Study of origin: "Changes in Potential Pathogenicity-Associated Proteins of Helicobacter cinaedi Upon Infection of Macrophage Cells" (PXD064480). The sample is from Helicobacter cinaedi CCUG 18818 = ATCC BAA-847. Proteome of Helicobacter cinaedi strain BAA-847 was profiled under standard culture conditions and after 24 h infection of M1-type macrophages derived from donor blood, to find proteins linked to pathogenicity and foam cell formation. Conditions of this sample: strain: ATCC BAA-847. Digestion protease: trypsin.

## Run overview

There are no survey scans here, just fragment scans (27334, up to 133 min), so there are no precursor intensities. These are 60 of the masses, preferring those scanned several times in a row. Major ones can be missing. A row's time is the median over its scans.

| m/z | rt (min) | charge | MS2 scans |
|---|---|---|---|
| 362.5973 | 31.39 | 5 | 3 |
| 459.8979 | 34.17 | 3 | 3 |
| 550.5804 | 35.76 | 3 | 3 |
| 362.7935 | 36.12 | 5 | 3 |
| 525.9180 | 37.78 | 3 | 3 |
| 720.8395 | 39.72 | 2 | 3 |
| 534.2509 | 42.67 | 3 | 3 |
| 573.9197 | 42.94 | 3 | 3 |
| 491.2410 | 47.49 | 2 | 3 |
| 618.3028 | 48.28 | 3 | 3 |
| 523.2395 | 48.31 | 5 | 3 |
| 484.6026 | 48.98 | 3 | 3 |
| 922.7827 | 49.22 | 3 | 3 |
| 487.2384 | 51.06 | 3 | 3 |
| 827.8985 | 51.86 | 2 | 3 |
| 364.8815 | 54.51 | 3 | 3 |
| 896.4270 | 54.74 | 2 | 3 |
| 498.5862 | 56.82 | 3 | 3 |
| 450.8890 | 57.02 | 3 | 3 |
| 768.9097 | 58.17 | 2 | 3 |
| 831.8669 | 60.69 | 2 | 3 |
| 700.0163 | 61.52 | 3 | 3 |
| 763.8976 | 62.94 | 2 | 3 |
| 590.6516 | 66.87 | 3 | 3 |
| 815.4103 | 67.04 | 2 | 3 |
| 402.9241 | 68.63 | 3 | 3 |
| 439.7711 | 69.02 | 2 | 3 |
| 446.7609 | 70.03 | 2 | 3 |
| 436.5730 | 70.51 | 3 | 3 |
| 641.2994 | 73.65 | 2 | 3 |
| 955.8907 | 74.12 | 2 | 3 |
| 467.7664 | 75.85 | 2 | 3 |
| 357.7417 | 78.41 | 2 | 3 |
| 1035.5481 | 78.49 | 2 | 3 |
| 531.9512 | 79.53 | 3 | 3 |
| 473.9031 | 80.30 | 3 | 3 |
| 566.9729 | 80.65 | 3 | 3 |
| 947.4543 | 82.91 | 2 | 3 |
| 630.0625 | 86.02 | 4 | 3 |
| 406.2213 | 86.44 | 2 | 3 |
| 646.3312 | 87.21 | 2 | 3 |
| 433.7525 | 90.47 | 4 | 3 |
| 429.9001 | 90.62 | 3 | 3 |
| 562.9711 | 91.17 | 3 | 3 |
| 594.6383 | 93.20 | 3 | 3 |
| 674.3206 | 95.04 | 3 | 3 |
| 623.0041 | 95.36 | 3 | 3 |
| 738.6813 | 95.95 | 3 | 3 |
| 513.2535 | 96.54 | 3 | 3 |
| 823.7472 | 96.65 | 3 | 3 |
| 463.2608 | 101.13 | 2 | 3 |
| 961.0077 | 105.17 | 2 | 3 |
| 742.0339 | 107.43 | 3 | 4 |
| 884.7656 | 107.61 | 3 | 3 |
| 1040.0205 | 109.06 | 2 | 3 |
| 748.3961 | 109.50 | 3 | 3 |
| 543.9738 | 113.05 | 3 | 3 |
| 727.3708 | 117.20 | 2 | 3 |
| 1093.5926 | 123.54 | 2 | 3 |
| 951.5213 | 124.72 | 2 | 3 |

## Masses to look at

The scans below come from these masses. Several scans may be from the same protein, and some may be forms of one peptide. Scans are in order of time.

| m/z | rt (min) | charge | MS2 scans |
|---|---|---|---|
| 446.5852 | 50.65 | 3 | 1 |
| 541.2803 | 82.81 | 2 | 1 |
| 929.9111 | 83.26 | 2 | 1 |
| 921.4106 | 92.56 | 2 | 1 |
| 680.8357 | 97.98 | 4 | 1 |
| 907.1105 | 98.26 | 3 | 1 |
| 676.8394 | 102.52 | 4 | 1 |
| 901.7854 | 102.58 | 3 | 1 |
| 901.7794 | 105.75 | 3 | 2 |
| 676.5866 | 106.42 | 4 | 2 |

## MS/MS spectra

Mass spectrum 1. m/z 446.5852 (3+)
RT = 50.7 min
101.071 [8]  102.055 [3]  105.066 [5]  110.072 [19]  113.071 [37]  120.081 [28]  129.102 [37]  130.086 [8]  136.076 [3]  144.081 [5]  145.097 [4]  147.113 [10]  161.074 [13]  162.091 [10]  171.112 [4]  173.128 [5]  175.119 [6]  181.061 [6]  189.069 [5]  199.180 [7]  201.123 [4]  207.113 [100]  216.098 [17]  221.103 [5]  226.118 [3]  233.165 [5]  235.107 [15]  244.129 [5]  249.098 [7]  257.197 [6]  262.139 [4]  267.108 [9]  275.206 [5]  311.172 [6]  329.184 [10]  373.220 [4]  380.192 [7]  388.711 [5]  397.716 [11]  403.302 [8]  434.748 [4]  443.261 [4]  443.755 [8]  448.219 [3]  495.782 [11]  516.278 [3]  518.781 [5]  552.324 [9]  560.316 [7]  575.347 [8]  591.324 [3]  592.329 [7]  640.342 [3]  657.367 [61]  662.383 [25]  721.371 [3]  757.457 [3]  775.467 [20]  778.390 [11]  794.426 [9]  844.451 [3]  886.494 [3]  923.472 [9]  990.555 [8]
Peptide candidates:
- SFLSQLSGDKKK (prob. 99%)
From: Chaperone protein HtpG (htpG, A0AAI8MM16)
Peak annotations:
101.071 [8](imm(Q))  102.055 [3](n/a)  105.066 [5](n/a)  110.072 [19](n/a)  113.071 [37](n/a)  120.081 [28](imm(F))  129.102 [37](y1-H2O)  130.086 [8](y1-NH3)  136.076 [3](n/a)  144.081 [5](n/a)  145.097 [4](n/a)  147.113 [10](y1)  161.074 [13](n/a)  162.091 [10](n/a)  171.112 [4](n/a)  173.128 [5](n/a)  175.119 [6](n/a)  181.061 [6](n/a)  189.069 [5](n/a)  199.180 [7](n/a)  201.123 [4](n/a)  207.113 [100](a2)  216.098 [17](n/a)  221.103 [5](n/a)  226.118 [3](n/a)  233.165 [5](n/a)  235.107 [15](b2)  244.129 [5](n/a)  249.098 [7](n/a)  257.197 [6](y2-H2O)  262.139 [4](n/a)  267.108 [9](n/a)  275.206 [5](y2)  311.172 [6](LSQ-H2O internal)  329.184 [10](LSQ internal)  373.220 [4](n/a)  380.192 [7](n/a)  388.711 [5](n/a)  397.716 [11](n/a)  403.302 [8](y3)  434.748 [4](n/a)  443.261 [4](y8-H2O^2+)  443.755 [8](y8-NH3^2+)  448.219 [3](n/a)  495.782 [11](y9^2+)  516.278 [3](n/a)  518.781 [5](n/a)  552.324 [9](y10^2+)  560.316 [7](n/a)  575.347 [8](y5)  591.324 [3](n/a)  592.329 [7](n/a)  640.342 [3](n/a)  657.367 [61](n/a)  662.383 [25](y6)  721.371 [3](n/a)  757.457 [3](y7-H2O)  775.467 [20](y7)  778.390 [11](n/a)  794.426 [9](n/a)  844.451 [3](n/a)  886.494 [3](y8-NH3)  923.472 [9](n/a)  990.555 [8](y9)
Likely interfering peptide: GMIIEHPNSAIR (3+), giving y1 175.119, b2 189.069, y5 560.316, y6 657.367, b7 778.390, y7 794.426, y8 923.472

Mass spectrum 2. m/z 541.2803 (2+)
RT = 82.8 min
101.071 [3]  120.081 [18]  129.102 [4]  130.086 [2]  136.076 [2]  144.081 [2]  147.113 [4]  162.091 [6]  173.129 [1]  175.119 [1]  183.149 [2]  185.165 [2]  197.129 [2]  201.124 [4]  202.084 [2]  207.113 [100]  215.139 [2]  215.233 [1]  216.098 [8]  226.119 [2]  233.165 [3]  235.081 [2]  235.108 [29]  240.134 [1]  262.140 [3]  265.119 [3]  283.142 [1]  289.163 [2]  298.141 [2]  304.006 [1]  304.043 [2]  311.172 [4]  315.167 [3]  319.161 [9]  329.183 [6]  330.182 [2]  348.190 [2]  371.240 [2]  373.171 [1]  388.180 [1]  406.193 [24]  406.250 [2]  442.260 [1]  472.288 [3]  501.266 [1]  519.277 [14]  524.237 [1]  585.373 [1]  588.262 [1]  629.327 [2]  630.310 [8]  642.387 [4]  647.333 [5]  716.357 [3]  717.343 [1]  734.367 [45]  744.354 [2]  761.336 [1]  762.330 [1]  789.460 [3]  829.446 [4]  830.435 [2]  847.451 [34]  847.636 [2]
Relative to scan 1, the neutral mass is about 256.19 Da lighter. Recurring here: scan 1's b2 and y1. Moved by the same mass: that scan's y5 to 319.161 (y3 here), y6 to 406.193 (y4 here), y7 to 519.277 (y5 here), y9 to 734.367 (y7 here).
Peptide candidates:
- SFLSQLSGDK (prob. 99%)
From: Chaperone protein HtpG (htpG, A0AAI8MM16)
Peak annotations:
101.071 [3](imm(Q))  120.081 [18](imm(F))  129.102 [4](y1-H2O)  130.086 [2](y1-NH3)  136.076 [2](n/a)  144.081 [2](n/a)  147.113 [4](y1)  162.091 [6](n/a)  173.129 [1](LS-CO internal)  175.119 [1](n/a)  183.149 [2](n/a)  185.165 [2](n/a)  197.129 [2](n/a)  201.124 [4](LS internal)  202.084 [2](n/a)  207.113 [100](a2)  215.139 [2](n/a)  215.233 [1](n/a)  216.098 [8](SQ internal)  226.119 [2](n/a)  233.165 [3](n/a)  235.081 [2](n/a)  235.108 [29](b2)  240.134 [1](n/a)  262.140 [3](y2)  265.119 [3](n/a)  283.142 [1](n/a)  289.163 [2](n/a)  298.141 [2](n/a)  304.006 [1](n/a)  304.043 [2](n/a)  311.172 [4](LSQ-H2O internal)  315.167 [3](y6-H2O^2+)  319.161 [9](y3)  329.183 [6](LSQ internal)  330.182 [2](b3-H2O)  348.190 [2](b3)  371.240 [2](n/a)  373.171 [1](LSGD internal)  388.180 [1](y4-H2O)  406.193 [24](y4)  406.250 [2](n/a)  442.260 [1](n/a)  472.288 [3](n/a)  501.266 [1](y5-H2O)  519.277 [14](y5)  524.237 [1](n/a)  585.373 [1](n/a)  588.262 [1](n/a)  629.327 [2](y6-H2O)  630.310 [8](y6-NH3)  642.387 [4](n/a)  647.333 [5](y6)  716.357 [3](y7-H2O)  717.343 [1](y7-NH3)  734.367 [45](y7)  744.354 [2](n/a)  761.336 [1](n/a)  762.330 [1](n/a)  789.460 [3](n/a)  829.446 [4](y8-H2O)  830.435 [2](n/a)  847.451 [34](y8)  847.636 [2](n/a)

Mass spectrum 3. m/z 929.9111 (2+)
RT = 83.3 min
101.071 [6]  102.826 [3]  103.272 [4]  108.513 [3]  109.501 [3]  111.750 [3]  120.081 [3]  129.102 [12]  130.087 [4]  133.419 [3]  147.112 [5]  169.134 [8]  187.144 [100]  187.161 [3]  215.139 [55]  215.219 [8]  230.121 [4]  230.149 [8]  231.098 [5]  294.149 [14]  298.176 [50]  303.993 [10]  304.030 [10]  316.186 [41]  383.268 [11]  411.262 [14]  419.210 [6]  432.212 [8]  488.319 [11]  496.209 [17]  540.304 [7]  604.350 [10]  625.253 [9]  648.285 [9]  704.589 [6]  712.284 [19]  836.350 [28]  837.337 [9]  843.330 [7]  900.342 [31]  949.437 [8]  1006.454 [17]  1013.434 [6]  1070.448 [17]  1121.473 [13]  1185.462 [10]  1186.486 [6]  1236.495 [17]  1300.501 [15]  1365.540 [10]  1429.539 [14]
Peptide candidates:
- TLTIEDN[+0.9840]GIGMSESDM[+15.9949]K at M+1 (prob. 90%)
From: Chaperone protein HtpG (htpG, A0AAI8MM16)
Peak annotations:
101.071 [6](n/a)  102.826 [3](n/a)  103.272 [4](n/a)  108.513 [3](n/a)  109.501 [3](n/a)  111.750 [3](n/a)  120.081 [3](n/a)  129.102 [12](y1-H2O)  130.087 [4](y1-NH3)  133.419 [3](n/a)  147.112 [5](y1)  169.134 [8](n/a)  187.144 [100](a2)  187.161 [3](n/a)  215.139 [55](b2)  215.219 [8](n/a)  230.121 [4](n/a)  230.149 [8](y2-CH4SO)  231.098 [5](n/a)  294.149 [14](y2)  298.176 [50](b3-H2O)  303.993 [10](n/a)  304.030 [10](n/a)  316.186 [41](b3)  383.268 [11](n/a)  411.262 [14](b4-H2O)  419.210 [6](n/a)  432.212 [8](n/a)  488.319 [11](n/a)  496.209 [17](y4)  540.304 [7](b5-H2O)  604.350 [10](n/a)  625.253 [9](y5)  648.285 [9](y6-CH4SO)  704.589 [6](n/a)  712.284 [19](y6)  836.350 [28](y8-CH4SO)  837.337 [9](n/a)  843.330 [7](y7)  900.342 [31](y8)  949.437 [8](n/a)  1006.454 [17](y10-CH4SO)  1013.434 [6](y9)  1070.448 [17](y10)  1121.473 [13](y11-CH4SO)  1185.462 [10](y11)  1186.486 [6](n/a)  1236.495 [17](y12-CH4SO)  1300.501 [15](y12)  1365.540 [10](y13-CH4SO)  1429.539 [14](y13)

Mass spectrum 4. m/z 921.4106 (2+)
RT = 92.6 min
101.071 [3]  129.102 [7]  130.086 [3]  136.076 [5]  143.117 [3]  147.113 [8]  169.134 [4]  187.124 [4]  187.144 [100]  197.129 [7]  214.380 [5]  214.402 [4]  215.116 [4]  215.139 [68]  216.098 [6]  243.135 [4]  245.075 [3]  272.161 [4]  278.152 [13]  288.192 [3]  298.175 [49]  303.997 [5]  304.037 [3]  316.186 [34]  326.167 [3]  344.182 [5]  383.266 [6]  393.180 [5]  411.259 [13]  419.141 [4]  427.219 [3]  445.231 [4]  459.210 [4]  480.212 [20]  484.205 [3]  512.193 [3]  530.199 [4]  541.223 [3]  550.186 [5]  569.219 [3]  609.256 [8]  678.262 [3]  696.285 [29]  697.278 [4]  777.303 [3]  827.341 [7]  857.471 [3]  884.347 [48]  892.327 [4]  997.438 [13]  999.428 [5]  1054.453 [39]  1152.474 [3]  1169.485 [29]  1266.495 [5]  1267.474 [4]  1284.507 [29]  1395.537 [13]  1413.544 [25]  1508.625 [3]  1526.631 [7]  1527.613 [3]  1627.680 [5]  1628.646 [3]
Peptide candidates:
- TLTIEDN[+0.9840]GIGMSESDMK (prob. 99%)
From: Chaperone protein HtpG (htpG, A0AAI8MM16)
Peak annotations:
101.071 [3](n/a)  129.102 [7](y1-H2O)  130.086 [3](y1-NH3)  136.076 [5](n/a)  143.117 [3](n/a)  147.113 [8](y1)  169.134 [4](n/a)  187.124 [4](n/a)  187.144 [100](a2)  197.129 [7](b2-H2O)  214.380 [5](n/a)  214.402 [4](n/a)  215.116 [4](n/a)  215.139 [68](b2)  216.098 [6](n/a)  243.135 [4](IE internal)  245.075 [3](ED internal)  272.161 [4](n/a)  278.152 [13](y2)  288.192 [3](a3)  298.175 [49](b3-H2O)  303.997 [5](n/a)  304.037 [3](n/a)  316.186 [34](b3)  326.167 [3](n/a)  344.182 [5](TIE internal)  383.266 [6](n/a)  393.180 [5](y3)  411.259 [13](b4-H2O)  419.141 [4](SESD internal)  427.219 [3](n/a)  445.231 [4](n/a)  459.210 [4](TIED internal)  480.212 [20](y4)  484.205 [3](n/a)  512.193 [3](n/a)  530.199 [4](n/a)  541.223 [3](n/a)  550.186 [5](n/a)  569.219 [3](n/a)  609.256 [8](y5)  678.262 [3](n/a)  696.285 [29](y6)  697.278 [4](n/a)  777.303 [3](n/a)  827.341 [7](n/a)  857.471 [3](n/a)  884.347 [48](y8)  892.327 [4](n/a)  997.438 [13](y9)  999.428 [5](n/a)  1054.453 [39](y10)  1152.474 [3](n/a)  1169.485 [29](y11)  1266.495 [5](y12-H2O)  1267.474 [4](y12-NH3)  1284.507 [29](y12)  1395.537 [13](y13-H2O)  1413.544 [25](y13)  1508.625 [3](y14-H2O)  1526.631 [7](y14)  1527.613 [3](n/a)  1627.680 [5](y15)  1628.646 [3](n/a)

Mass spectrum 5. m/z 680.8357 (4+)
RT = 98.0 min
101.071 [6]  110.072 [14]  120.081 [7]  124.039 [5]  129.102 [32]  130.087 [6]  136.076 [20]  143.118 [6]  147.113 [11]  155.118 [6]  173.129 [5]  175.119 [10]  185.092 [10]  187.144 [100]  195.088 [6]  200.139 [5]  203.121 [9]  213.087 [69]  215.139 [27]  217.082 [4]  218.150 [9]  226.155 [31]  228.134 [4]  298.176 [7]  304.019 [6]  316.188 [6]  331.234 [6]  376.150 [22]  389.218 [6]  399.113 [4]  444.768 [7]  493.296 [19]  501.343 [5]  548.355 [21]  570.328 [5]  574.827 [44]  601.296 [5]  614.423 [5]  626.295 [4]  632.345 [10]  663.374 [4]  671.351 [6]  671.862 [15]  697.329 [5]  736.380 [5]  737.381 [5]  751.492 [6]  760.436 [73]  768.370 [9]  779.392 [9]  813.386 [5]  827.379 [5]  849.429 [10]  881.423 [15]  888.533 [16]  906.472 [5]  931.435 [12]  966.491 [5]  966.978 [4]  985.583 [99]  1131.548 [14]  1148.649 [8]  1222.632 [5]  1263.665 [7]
Peptide candidates:
- TLTIEDN[+0.9840]GIGM[+15.9949]SESDMKEHLGIIAK at M+1 (prob. 90%)
From: Chaperone protein HtpG (htpG, A0AAI8MM16)
Peak annotations:
101.071 [6](n/a)  110.072 [14](imm(H))  120.081 [7](n/a)  124.039 [5](n/a)  129.102 [32](y1-H2O)  130.087 [6](y1-NH3)  136.076 [20](n/a)  143.118 [6](n/a)  147.113 [11](y1)  155.118 [6](n/a)  173.129 [5](n/a)  175.119 [10](n/a)  185.092 [10](n/a)  187.144 [100](a2)  195.088 [6](n/a)  200.139 [5](y2-H2O)  203.121 [9](n/a)  213.087 [69](n/a)  215.139 [27](b2)  217.082 [4](n/a)  218.150 [9](y2)  226.155 [31](n/a)  228.134 [4](GIG internal)  298.176 [7](b3-H2O)  304.019 [6](n/a)  316.188 [6](b3)  331.234 [6](y3)  376.150 [22](n/a)  389.218 [6](n/a)  399.113 [4](n/a)  444.768 [7](n/a)  493.296 [19](n/a)  501.343 [5](y5)  548.355 [21](n/a)  570.328 [5](y10^2+)  574.827 [44](n/a)  601.296 [5](n/a)  614.423 [5](y6)  626.295 [4](n/a)  632.345 [10](n/a)  663.374 [4](n/a)  671.351 [6](y12^2+)  671.862 [15](n/a)  697.329 [5](n/a)  736.380 [5](n/a)  737.381 [5](n/a)  751.492 [6](y7)  760.436 [73](n/a)  768.370 [9](n/a)  779.392 [9](y14^2+)  813.386 [5](n/a)  827.379 [5](b8-H2O)  849.429 [10](y16-CH4SO^2+)  881.423 [15](y16^2+)  888.533 [16](n/a)  906.472 [5](n/a)  931.435 [12](n/a)  966.491 [5](y18^2+)  966.978 [4](n/a)  985.583 [99](n/a)  1131.548 [14](n/a)  1148.649 [8](n/a)  1222.632 [5](n/a)  1263.665 [7](n/a)

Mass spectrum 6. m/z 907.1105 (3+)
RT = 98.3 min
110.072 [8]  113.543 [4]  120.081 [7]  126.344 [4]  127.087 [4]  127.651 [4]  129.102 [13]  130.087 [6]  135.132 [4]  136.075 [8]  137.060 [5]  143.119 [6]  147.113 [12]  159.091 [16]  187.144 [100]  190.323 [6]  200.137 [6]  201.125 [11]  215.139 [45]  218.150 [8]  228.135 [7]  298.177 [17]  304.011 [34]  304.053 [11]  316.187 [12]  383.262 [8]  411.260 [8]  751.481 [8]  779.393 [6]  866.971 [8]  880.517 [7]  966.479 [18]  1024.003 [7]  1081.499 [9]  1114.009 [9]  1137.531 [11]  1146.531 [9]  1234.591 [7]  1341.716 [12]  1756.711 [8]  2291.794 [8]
Compared with scan 4, this peptide measures about 877.50 Da heavier. The peaks in common include scan 4's b2, b3 and y1.
Peptide candidates:
- TLTIEDN[+0.9840]GIGM[+15.9949]SESDMKEHLGIIAK (prob. 90%)
From: Chaperone protein HtpG (htpG, A0AAI8MM16)
Peak annotations:
110.072 [8](imm(H))  113.543 [4](n/a)  120.081 [7](n/a)  126.344 [4](n/a)  127.087 [4](n/a)  127.651 [4](n/a)  129.102 [13](y1-H2O)  130.087 [6](y1-NH3)  135.132 [4](n/a)  136.075 [8](n/a)  137.060 [5](n/a)  143.119 [6](n/a)  147.113 [12](y1)  159.091 [16](n/a)  187.144 [100](a2)  190.323 [6](n/a)  200.137 [6](y2-H2O)  201.125 [11](y2-NH3)  215.139 [45](b2)  218.150 [8](y2)  228.135 [7](GIG internal)  298.177 [17](b3-H2O)  304.011 [34](n/a)  304.053 [11](n/a)  316.187 [12](b3)  383.262 [8](n/a)  411.260 [8](b4-H2O)  751.481 [8](y7)  779.393 [6](y14^2+)  866.971 [8](n/a)  880.517 [7](y8)  966.479 [18](y18^2+)  1024.003 [7](y19^2+)  1081.499 [9](y20^2+)  1114.009 [9](n/a)  1137.531 [11](y21-NH3^2+)  1146.531 [9](n/a)  1234.591 [7](n/a)  1341.716 [12](y12)  1756.711 [8](n/a)  2291.794 [8](n/a)

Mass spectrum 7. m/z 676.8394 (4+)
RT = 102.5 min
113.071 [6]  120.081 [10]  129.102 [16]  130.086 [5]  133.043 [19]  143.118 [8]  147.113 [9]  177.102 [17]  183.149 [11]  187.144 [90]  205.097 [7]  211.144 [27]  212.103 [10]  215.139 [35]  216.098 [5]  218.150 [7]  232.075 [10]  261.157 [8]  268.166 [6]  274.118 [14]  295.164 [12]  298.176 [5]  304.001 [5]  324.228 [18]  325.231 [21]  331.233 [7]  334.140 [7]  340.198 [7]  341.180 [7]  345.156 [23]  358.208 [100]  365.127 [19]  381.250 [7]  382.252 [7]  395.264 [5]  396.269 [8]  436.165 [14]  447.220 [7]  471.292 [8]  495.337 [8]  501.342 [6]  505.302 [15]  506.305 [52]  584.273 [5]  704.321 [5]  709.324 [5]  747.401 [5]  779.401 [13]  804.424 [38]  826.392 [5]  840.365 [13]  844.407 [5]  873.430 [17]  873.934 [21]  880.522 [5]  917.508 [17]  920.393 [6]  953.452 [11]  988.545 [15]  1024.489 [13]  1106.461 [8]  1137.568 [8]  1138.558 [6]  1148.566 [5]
Peptide candidates:
- TLTIEDNGIGMSESDMKEHLGIIAK at M+2 (prob. 75%)
- TLTIEDN[+0.9840]GIGMSESDMKEHLGIIAK at M+1 (prob. 10%)
The extra dalton could be deamidation or an isotope peak.
From: Chaperone protein HtpG (htpG, A0AAI8MM16)
Peak annotations (first sequence):
113.071 [6](n/a)  120.081 [10](n/a)  129.102 [16](y1-H2O)  130.086 [5](y1-NH3)  133.043 [19](n/a)  143.118 [8](n/a)  147.113 [9](y1)  177.102 [17](n/a)  183.149 [11](n/a)  187.144 [90](a2)  205.097 [7](n/a)  211.144 [27](n/a)  212.103 [10](n/a)  215.139 [35](b2)  216.098 [5](n/a)  218.150 [7](y2)  232.075 [10](n/a)  261.157 [8](n/a)  268.166 [6](n/a)  274.118 [14](n/a)  295.164 [12](n/a)  298.176 [5](b3-H2O)  304.001 [5](n/a)  324.228 [18](n/a)  325.231 [21](n/a)  331.233 [7](y3)  334.140 [7](n/a)  340.198 [7](n/a)  341.180 [7](n/a)  345.156 [23](n/a)  358.208 [100](n/a)  365.127 [19](n/a)  381.250 [7](n/a)  382.252 [7](n/a)  395.264 [5](n/a)  396.269 [8](n/a)  436.165 [14](n/a)  447.220 [7](n/a)  471.292 [8](n/a)  495.337 [8](n/a)  501.342 [6](y5)  505.302 [15](n/a)  506.305 [52](n/a)  584.273 [5](n/a)  704.321 [5](n/a)  709.324 [5](n/a)  747.401 [5](n/a)  779.401 [13](y14^2+)  804.424 [38](n/a)  826.392 [5](b8-H2O)  840.365 [13](n/a)  844.407 [5](b8)  873.430 [17](y16^2+)  873.934 [21](y16^2+ 13C)  880.522 [5](y8)  917.508 [17](n/a)  920.393 [6](n/a)  953.452 [11](n/a)  988.545 [15](n/a)  1024.489 [13](n/a)  1106.461 [8](n/a)  1137.568 [8](n/a)  1138.558 [6](n/a)  1148.566 [5](n/a)

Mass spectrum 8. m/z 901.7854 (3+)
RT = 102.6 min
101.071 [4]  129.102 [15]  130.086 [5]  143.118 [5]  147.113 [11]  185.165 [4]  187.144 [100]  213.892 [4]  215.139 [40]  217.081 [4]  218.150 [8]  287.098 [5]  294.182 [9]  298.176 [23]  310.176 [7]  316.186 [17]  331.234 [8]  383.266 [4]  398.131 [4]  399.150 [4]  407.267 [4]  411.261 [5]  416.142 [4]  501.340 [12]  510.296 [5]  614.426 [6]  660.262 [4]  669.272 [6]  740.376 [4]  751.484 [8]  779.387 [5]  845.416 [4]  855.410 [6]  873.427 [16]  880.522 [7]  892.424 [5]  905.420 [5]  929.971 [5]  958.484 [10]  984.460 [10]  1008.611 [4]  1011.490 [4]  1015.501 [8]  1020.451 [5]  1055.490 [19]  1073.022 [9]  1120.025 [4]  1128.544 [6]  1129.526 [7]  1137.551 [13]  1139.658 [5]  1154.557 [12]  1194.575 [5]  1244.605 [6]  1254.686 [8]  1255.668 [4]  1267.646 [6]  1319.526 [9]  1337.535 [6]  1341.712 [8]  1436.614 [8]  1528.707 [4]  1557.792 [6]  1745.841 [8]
Peptide candidates:
- TLTIEDNGIGMSESDMKEHLGIIAK at M+1 (prob. 99%)
From: Chaperone protein HtpG (htpG, A0AAI8MM16)
Peak annotations:
101.071 [4](n/a)  129.102 [15](y1-H2O)  130.086 [5](y1-NH3)  143.118 [5](n/a)  147.113 [11](y1)  185.165 [4](n/a)  187.144 [100](a2)  213.892 [4](n/a)  215.139 [40](b2)  217.081 [4](SE internal)  218.150 [8](y2)  287.098 [5](DNG internal)  294.182 [9](n/a)  298.176 [23](b3-H2O)  310.176 [7](n/a)  316.186 [17](b3)  331.234 [8](y3)  383.266 [4](n/a)  398.131 [4](n/a)  399.150 [4](n/a)  407.267 [4](n/a)  411.261 [5](b4-H2O)  416.142 [4](EDNG internal)  501.340 [12](y5)  510.296 [5](n/a)  614.426 [6](y6)  660.262 [4](n/a)  669.272 [6](n/a)  740.376 [4](n/a)  751.484 [8](y7)  779.387 [5](n/a)  845.416 [4](n/a)  855.410 [6](n/a)  873.427 [16](y16^2+)  880.522 [7](y8)  892.424 [5](n/a)  905.420 [5](n/a)  929.971 [5](y17^2+)  958.484 [10](y18^2+)  984.460 [10](n/a)  1008.611 [4](y9)  1011.490 [4](n/a)  1015.501 [8](y19^2+)  1020.451 [5](n/a)  1055.490 [19](n/a)  1073.022 [9](y20^2+)  1120.025 [4](n/a)  1128.544 [6](n/a)  1129.526 [7](n/a)  1137.551 [13](y21^2+)  1139.658 [5](y10)  1154.557 [12](n/a)  1194.575 [5](n/a)  1244.605 [6](y23^2+)  1254.686 [8](y11)  1255.668 [4](n/a)  1267.646 [6](n/a)  1319.526 [9](n/a)  1337.535 [6](n/a)  1341.712 [8](y12)  1436.614 [8](n/a)  1528.707 [4](n/a)  1557.792 [6](y14)  1745.841 [8](y16)

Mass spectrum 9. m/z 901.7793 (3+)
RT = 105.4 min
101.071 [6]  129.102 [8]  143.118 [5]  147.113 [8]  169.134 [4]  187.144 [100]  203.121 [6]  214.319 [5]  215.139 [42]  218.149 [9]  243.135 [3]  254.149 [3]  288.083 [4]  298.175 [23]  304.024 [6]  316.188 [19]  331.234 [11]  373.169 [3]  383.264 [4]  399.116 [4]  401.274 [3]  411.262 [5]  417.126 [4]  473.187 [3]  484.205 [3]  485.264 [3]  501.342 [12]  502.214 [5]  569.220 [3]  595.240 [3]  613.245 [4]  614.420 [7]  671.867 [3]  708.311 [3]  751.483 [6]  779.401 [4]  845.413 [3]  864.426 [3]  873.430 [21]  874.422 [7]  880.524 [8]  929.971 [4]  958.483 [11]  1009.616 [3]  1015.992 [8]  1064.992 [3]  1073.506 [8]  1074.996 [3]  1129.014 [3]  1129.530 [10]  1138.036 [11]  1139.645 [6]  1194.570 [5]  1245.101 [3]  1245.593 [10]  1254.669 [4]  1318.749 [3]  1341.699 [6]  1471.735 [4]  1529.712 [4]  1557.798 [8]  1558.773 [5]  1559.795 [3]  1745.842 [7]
Against scan 6, the neutral mass is about 15.99 Da lighter. The peaks in common include scan 6's b2, b3, y1, y2, y7, y8, y12 and y14^2+. Shifted by that mass, divided by the ion's charge: scan 6's y19^2+ to 1015.992, y20^2+ to 1073.506.
Peptide candidates:
- TLTIEDN[+0.9840]GIGMSESDMKEHLGIIAK (prob. 95%)
From: Chaperone protein HtpG (htpG, A0AAI8MM16)
Peak annotations:
101.071 [6](n/a)  129.102 [8](y1-H2O)  143.118 [5](n/a)  147.113 [8](y1)  169.134 [4](n/a)  187.144 [100](a2)  203.121 [6](n/a)  214.319 [5](n/a)  215.139 [42](b2)  218.149 [9](y2)  243.135 [3](IE internal)  254.149 [3](n/a)  288.083 [4](DN[+0.9840]G internal)  298.175 [23](b3-H2O)  304.024 [6](n/a)  316.188 [19](b3)  331.234 [11](y3)  373.169 [3](n/a)  383.264 [4](n/a)  399.116 [4](n/a)  401.274 [3](n/a)  411.262 [5](b4-H2O)  417.126 [4](EDN[+0.9840]G internal)  473.187 [3](IEDN[+0.9840] internal)  484.205 [3](n/a)  485.264 [3](n/a)  501.342 [12](y5)  502.214 [5](n/a)  569.220 [3](n/a)  595.240 [3](n/a)  613.245 [4](n/a)  614.420 [7](y6)  671.867 [3](n/a)  708.311 [3](n/a)  751.483 [6](y7)  779.401 [4](y14^2+)  845.413 [3](n/a)  864.426 [3](y16-H2O^2+)  873.430 [21](y16^2+)  874.422 [7](n/a)  880.524 [8](y8)  929.971 [4](y17^2+)  958.483 [11](b9)  1009.616 [3](n/a)  1015.992 [8](y19^2+)  1064.992 [3](y20-NH3^2+)  1073.506 [8](y20^2+)  1074.996 [3](n/a)  1129.014 [3](y21-H2O^2+)  1129.530 [10](b11-NH3)  1138.036 [11](y21^2+)  1139.645 [6](y10)  1194.570 [5](y22^2+)  1245.101 [3](y23^2+)  1245.593 [10](n/a)  1254.669 [4](y11)  1318.749 [3](n/a)  1341.699 [6](y12)  1471.735 [4](n/a)  1529.712 [4](n/a)  1557.798 [8](y14)  1558.773 [5](n/a)  1559.795 [3](n/a)  1745.842 [7](y16)

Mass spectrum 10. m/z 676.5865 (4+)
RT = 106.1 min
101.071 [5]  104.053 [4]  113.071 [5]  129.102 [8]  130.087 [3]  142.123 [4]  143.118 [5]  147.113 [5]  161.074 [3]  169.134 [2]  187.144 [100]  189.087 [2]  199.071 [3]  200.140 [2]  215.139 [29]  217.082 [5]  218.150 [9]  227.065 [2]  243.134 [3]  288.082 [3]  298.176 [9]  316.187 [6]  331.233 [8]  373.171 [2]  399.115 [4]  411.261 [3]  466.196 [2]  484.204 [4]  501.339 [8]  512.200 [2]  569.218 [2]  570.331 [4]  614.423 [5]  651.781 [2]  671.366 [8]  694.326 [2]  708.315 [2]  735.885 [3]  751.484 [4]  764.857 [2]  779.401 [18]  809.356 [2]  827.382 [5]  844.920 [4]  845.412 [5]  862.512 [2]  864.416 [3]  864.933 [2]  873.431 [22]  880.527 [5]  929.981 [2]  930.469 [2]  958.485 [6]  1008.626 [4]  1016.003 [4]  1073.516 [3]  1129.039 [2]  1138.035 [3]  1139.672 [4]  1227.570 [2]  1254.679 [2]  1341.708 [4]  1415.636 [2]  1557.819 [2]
The same neutral mass as scan 9, in a different charge state. Shared peaks include scan 9's y12, y14, y14^2+, y16^2+, y17^2+, y19^2+, y20^2+ and y21^2+.
Peptide candidates:
- TLTIEDN[+0.9840]GIGMSESDMKEHLGIIAK (prob. 95%)
From: Chaperone protein HtpG (htpG, A0AAI8MM16)
Peak annotations:
101.071 [5](n/a)  104.053 [4](imm(M))  113.071 [5](n/a)  129.102 [8](y1-H2O)  130.087 [3](y1-NH3)  142.123 [4](n/a)  143.118 [5](n/a)  147.113 [5](y1)  161.074 [3](n/a)  169.134 [2](n/a)  187.144 [100](a2)  189.087 [2](SE-CO internal)  199.071 [3](SE-H2O internal)  200.140 [2](y2-H2O)  215.139 [29](b2)  217.082 [5](SE internal)  218.150 [9](y2)  227.065 [2](n/a)  243.134 [3](IE internal)  288.082 [3](DN[+0.9840]G internal)  298.176 [9](b3-H2O)  316.187 [6](b3)  331.233 [8](y3)  373.171 [2](n/a)  399.115 [4](n/a)  411.261 [3](b4-H2O)  466.196 [2](n/a)  484.204 [4](n/a)  501.339 [8](y5)  512.200 [2](n/a)  569.218 [2](n/a)  570.331 [4](y10^2+)  614.423 [5](y6)  651.781 [2](n/a)  671.366 [8](y12^2+)  694.326 [2](n/a)  708.315 [2](n/a)  735.885 [3](y13^2+)  751.484 [4](y7)  764.857 [2](n/a)  779.401 [18](y14^2+)  809.356 [2](n/a)  827.382 [5](b8-H2O)  844.920 [4](y15^2+)  845.412 [5](n/a)  862.512 [2](y8-H2O)  864.416 [3](y16-H2O^2+)  864.933 [2](n/a)  873.431 [22](y16^2+)  880.527 [5](y8)  929.981 [2](y17^2+)  930.469 [2](n/a)  958.485 [6](b9)  1008.626 [4](y9)  1016.003 [4](y19^2+)  1073.516 [3](y20^2+)  1129.039 [2](y21-H2O^2+)  1138.035 [3](y21^2+)  1139.672 [4](y10)  1227.570 [2](n/a)  1254.679 [2](y11)  1341.708 [4](y12)  1415.636 [2](n/a)  1557.819 [2](y14)

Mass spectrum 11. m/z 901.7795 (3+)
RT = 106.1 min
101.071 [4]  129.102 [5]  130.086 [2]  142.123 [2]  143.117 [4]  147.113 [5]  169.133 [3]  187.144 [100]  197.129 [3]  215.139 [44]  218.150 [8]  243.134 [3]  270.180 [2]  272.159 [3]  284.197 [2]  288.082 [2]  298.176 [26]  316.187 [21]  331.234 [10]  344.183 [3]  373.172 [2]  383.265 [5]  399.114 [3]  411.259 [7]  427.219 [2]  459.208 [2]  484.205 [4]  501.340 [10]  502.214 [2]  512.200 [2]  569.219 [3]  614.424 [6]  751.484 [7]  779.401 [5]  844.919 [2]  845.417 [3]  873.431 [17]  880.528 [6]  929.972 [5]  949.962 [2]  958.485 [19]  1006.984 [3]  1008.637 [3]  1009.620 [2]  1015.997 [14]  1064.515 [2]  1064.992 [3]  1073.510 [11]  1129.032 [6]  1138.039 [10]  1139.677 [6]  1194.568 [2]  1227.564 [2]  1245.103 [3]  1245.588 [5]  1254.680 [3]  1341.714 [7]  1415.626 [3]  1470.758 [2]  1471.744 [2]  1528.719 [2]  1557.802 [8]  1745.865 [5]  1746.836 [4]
The same neutral mass as scan 10, in a different charge state and at about the same time. The peaks in common include scan 10's y14, y14^2+, y15^2+, y16^2+, y17^2+, y19^2+, y20^2+ and y21^2+.
Peptide candidates:
- TLTIEDN[+0.9840]GIGMSESDMKEHLGIIAK (prob. 95%)
From: Chaperone protein HtpG (htpG, A0AAI8MM16)
Peak annotations:
101.071 [4](n/a)  129.102 [5](y1-H2O)  130.086 [2](y1-NH3)  142.123 [2](n/a)  143.117 [4](n/a)  147.113 [5](y1)  169.133 [3](n/a)  187.144 [100](a2)  197.129 [3](b2-H2O)  215.139 [44](b2)  218.150 [8](y2)  243.134 [3](IE internal)  270.180 [2](n/a)  272.159 [3](n/a)  284.197 [2](LGI internal)  288.082 [2](DN[+0.9840]G internal)  298.176 [26](b3-H2O)  316.187 [21](b3)  331.234 [10](y3)  344.183 [3](TIE internal)  373.172 [2](n/a)  383.265 [5](n/a)  399.114 [3](n/a)  411.259 [7](b4-H2O)  427.219 [2](n/a)  459.208 [2](TIED internal)  484.205 [4](n/a)  501.340 [10](y5)  502.214 [2](n/a)  512.200 [2](n/a)  569.219 [3](n/a)  614.424 [6](y6)  751.484 [7](y7)  779.401 [5](y14^2+)  844.919 [2](y15^2+)  845.417 [3](y15^2+ 13C)  873.431 [17](y16^2+)  880.528 [6](y8)  929.972 [5](y17^2+)  949.962 [2](y18-NH3^2+)  958.485 [19](b9)  1006.984 [3](y19-H2O^2+)  1008.637 [3](n/a)  1009.620 [2](n/a)  1015.997 [14](y19^2+)  1064.515 [2](y20-H2O^2+)  1064.992 [3](y20-NH3^2+)  1073.510 [11](y20^2+)  1129.032 [6](y21-H2O^2+)  1138.039 [10](y21^2+)  1139.677 [6](y10)  1194.568 [2](y22^2+)  1227.564 [2](n/a)  1245.103 [3](y23^2+)  1245.588 [5](n/a)  1254.680 [3](y11)  1341.714 [7](y12)  1415.626 [3](n/a)  1470.758 [2](y13)  1471.744 [2](n/a)  1528.719 [2](n/a)  1557.802 [8](y14)  1745.865 [5](y16)  1746.836 [4](n/a)

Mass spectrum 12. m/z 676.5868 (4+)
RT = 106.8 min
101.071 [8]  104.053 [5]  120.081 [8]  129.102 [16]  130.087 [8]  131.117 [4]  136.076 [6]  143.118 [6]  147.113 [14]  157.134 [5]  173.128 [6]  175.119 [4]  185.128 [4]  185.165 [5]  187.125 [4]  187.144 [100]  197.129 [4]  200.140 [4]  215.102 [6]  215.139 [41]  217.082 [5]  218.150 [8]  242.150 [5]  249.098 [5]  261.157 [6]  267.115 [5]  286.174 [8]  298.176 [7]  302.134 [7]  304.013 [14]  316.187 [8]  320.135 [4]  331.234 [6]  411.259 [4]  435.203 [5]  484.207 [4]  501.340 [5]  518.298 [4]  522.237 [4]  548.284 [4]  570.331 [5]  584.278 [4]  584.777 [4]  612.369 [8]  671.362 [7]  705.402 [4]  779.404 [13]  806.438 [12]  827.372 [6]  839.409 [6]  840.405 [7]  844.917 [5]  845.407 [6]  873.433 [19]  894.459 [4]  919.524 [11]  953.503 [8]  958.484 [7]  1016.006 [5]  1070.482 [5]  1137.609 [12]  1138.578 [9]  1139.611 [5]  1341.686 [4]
Same precursor as scan 10. Recurring here: scan 10's y3, y5, y10^2+, y12^2+, y14^2+, y15^2+, y16^2+ and y19^2+.
Peptide candidates:
- TLTIEDN[+0.9840]GIGMSESDMKEHLGIIAK (prob. 95%)
From: Chaperone protein HtpG (htpG, A0AAI8MM16)
Peak annotations:
101.071 [8](n/a)  104.053 [5](imm(M))  120.081 [8](n/a)  129.102 [16](y1-H2O)  130.087 [8](y1-NH3)  131.117 [4](n/a)  136.076 [6](n/a)  143.118 [6](n/a)  147.113 [14](y1)  157.134 [5](IA-CO internal)  173.128 [6](n/a)  175.119 [4](n/a)  185.128 [4](IA internal)  185.165 [5](n/a)  187.125 [4](n/a)  187.144 [100](a2)  197.129 [4](b2-H2O)  200.140 [4](y2-H2O)  215.102 [6](n/a)  215.139 [41](b2)  217.082 [5](SE internal)  218.150 [8](y2)  242.150 [5](n/a)  249.098 [5](n/a)  261.157 [6](n/a)  267.115 [5](n/a)  286.174 [8](n/a)  298.176 [7](b3-H2O)  302.134 [7](n/a)  304.013 [14](n/a)  316.187 [8](b3)  320.135 [4](n/a)  331.234 [6](y3)  411.259 [4](b4-H2O)  435.203 [5](n/a)  484.207 [4](n/a)  501.340 [5](y5)  518.298 [4](n/a)  522.237 [4](n/a)  548.284 [4](n/a)  570.331 [5](y10^2+)  584.278 [4](n/a)  584.777 [4](n/a)  612.369 [8](n/a)  671.362 [7](y12^2+)  705.402 [4](n/a)  779.404 [13](y14^2+)  806.438 [12](n/a)  827.372 [6](b8-H2O)  839.409 [6](n/a)  840.405 [7](n/a)  844.917 [5](y15^2+)  845.407 [6](n/a)  873.433 [19](y16^2+)  894.459 [4](n/a)  919.524 [11](n/a)  953.503 [8](n/a)  958.484 [7](b9)  1016.006 [5](y19^2+)  1070.482 [5](n/a)  1137.609 [12](n/a)  1138.578 [9](n/a)  1139.611 [5](n/a)  1341.686 [4](n/a)

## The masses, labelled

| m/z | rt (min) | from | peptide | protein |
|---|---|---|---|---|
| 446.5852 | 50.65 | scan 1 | SFLSQLSGDKKK | htpG |
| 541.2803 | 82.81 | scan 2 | SFLSQLSGDK | htpG |
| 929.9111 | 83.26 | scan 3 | TLTIEDN[+0.9840]GIGMSESDM[+15.9949]K at M+1 | htpG |
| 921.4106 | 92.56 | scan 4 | TLTIEDN[+0.9840]GIGMSESDMK | htpG |
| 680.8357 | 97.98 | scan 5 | TLTIEDN[+0.9840]GIGM[+15.9949]SESDMKEHLGIIAK at M+1 | htpG |
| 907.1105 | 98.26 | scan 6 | TLTIEDN[+0.9840]GIGM[+15.9949]SESDMKEHLGIIAK | htpG |
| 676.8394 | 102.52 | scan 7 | TLTIEDNGIGMSESDMKEHLGIIAK at M+2 (uncertain) | htpG |
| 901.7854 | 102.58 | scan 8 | TLTIEDNGIGMSESDMKEHLGIIAK at M+1 | htpG |
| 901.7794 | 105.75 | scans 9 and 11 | TLTIEDN[+0.9840]GIGMSESDMKEHLGIIAK | htpG |
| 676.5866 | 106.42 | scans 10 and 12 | TLTIEDN[+0.9840]GIGMSESDMKEHLGIIAK | htpG |

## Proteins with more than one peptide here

- Scans 1, 2, 3, 4, 5, 6, 7, 8, 9, 10, 11 and 12: 4 peptides of Chaperone protein HtpG (htpG, A0AAI8MM16). These scans cover residues 73-97 and 102-113 of its 623 residues.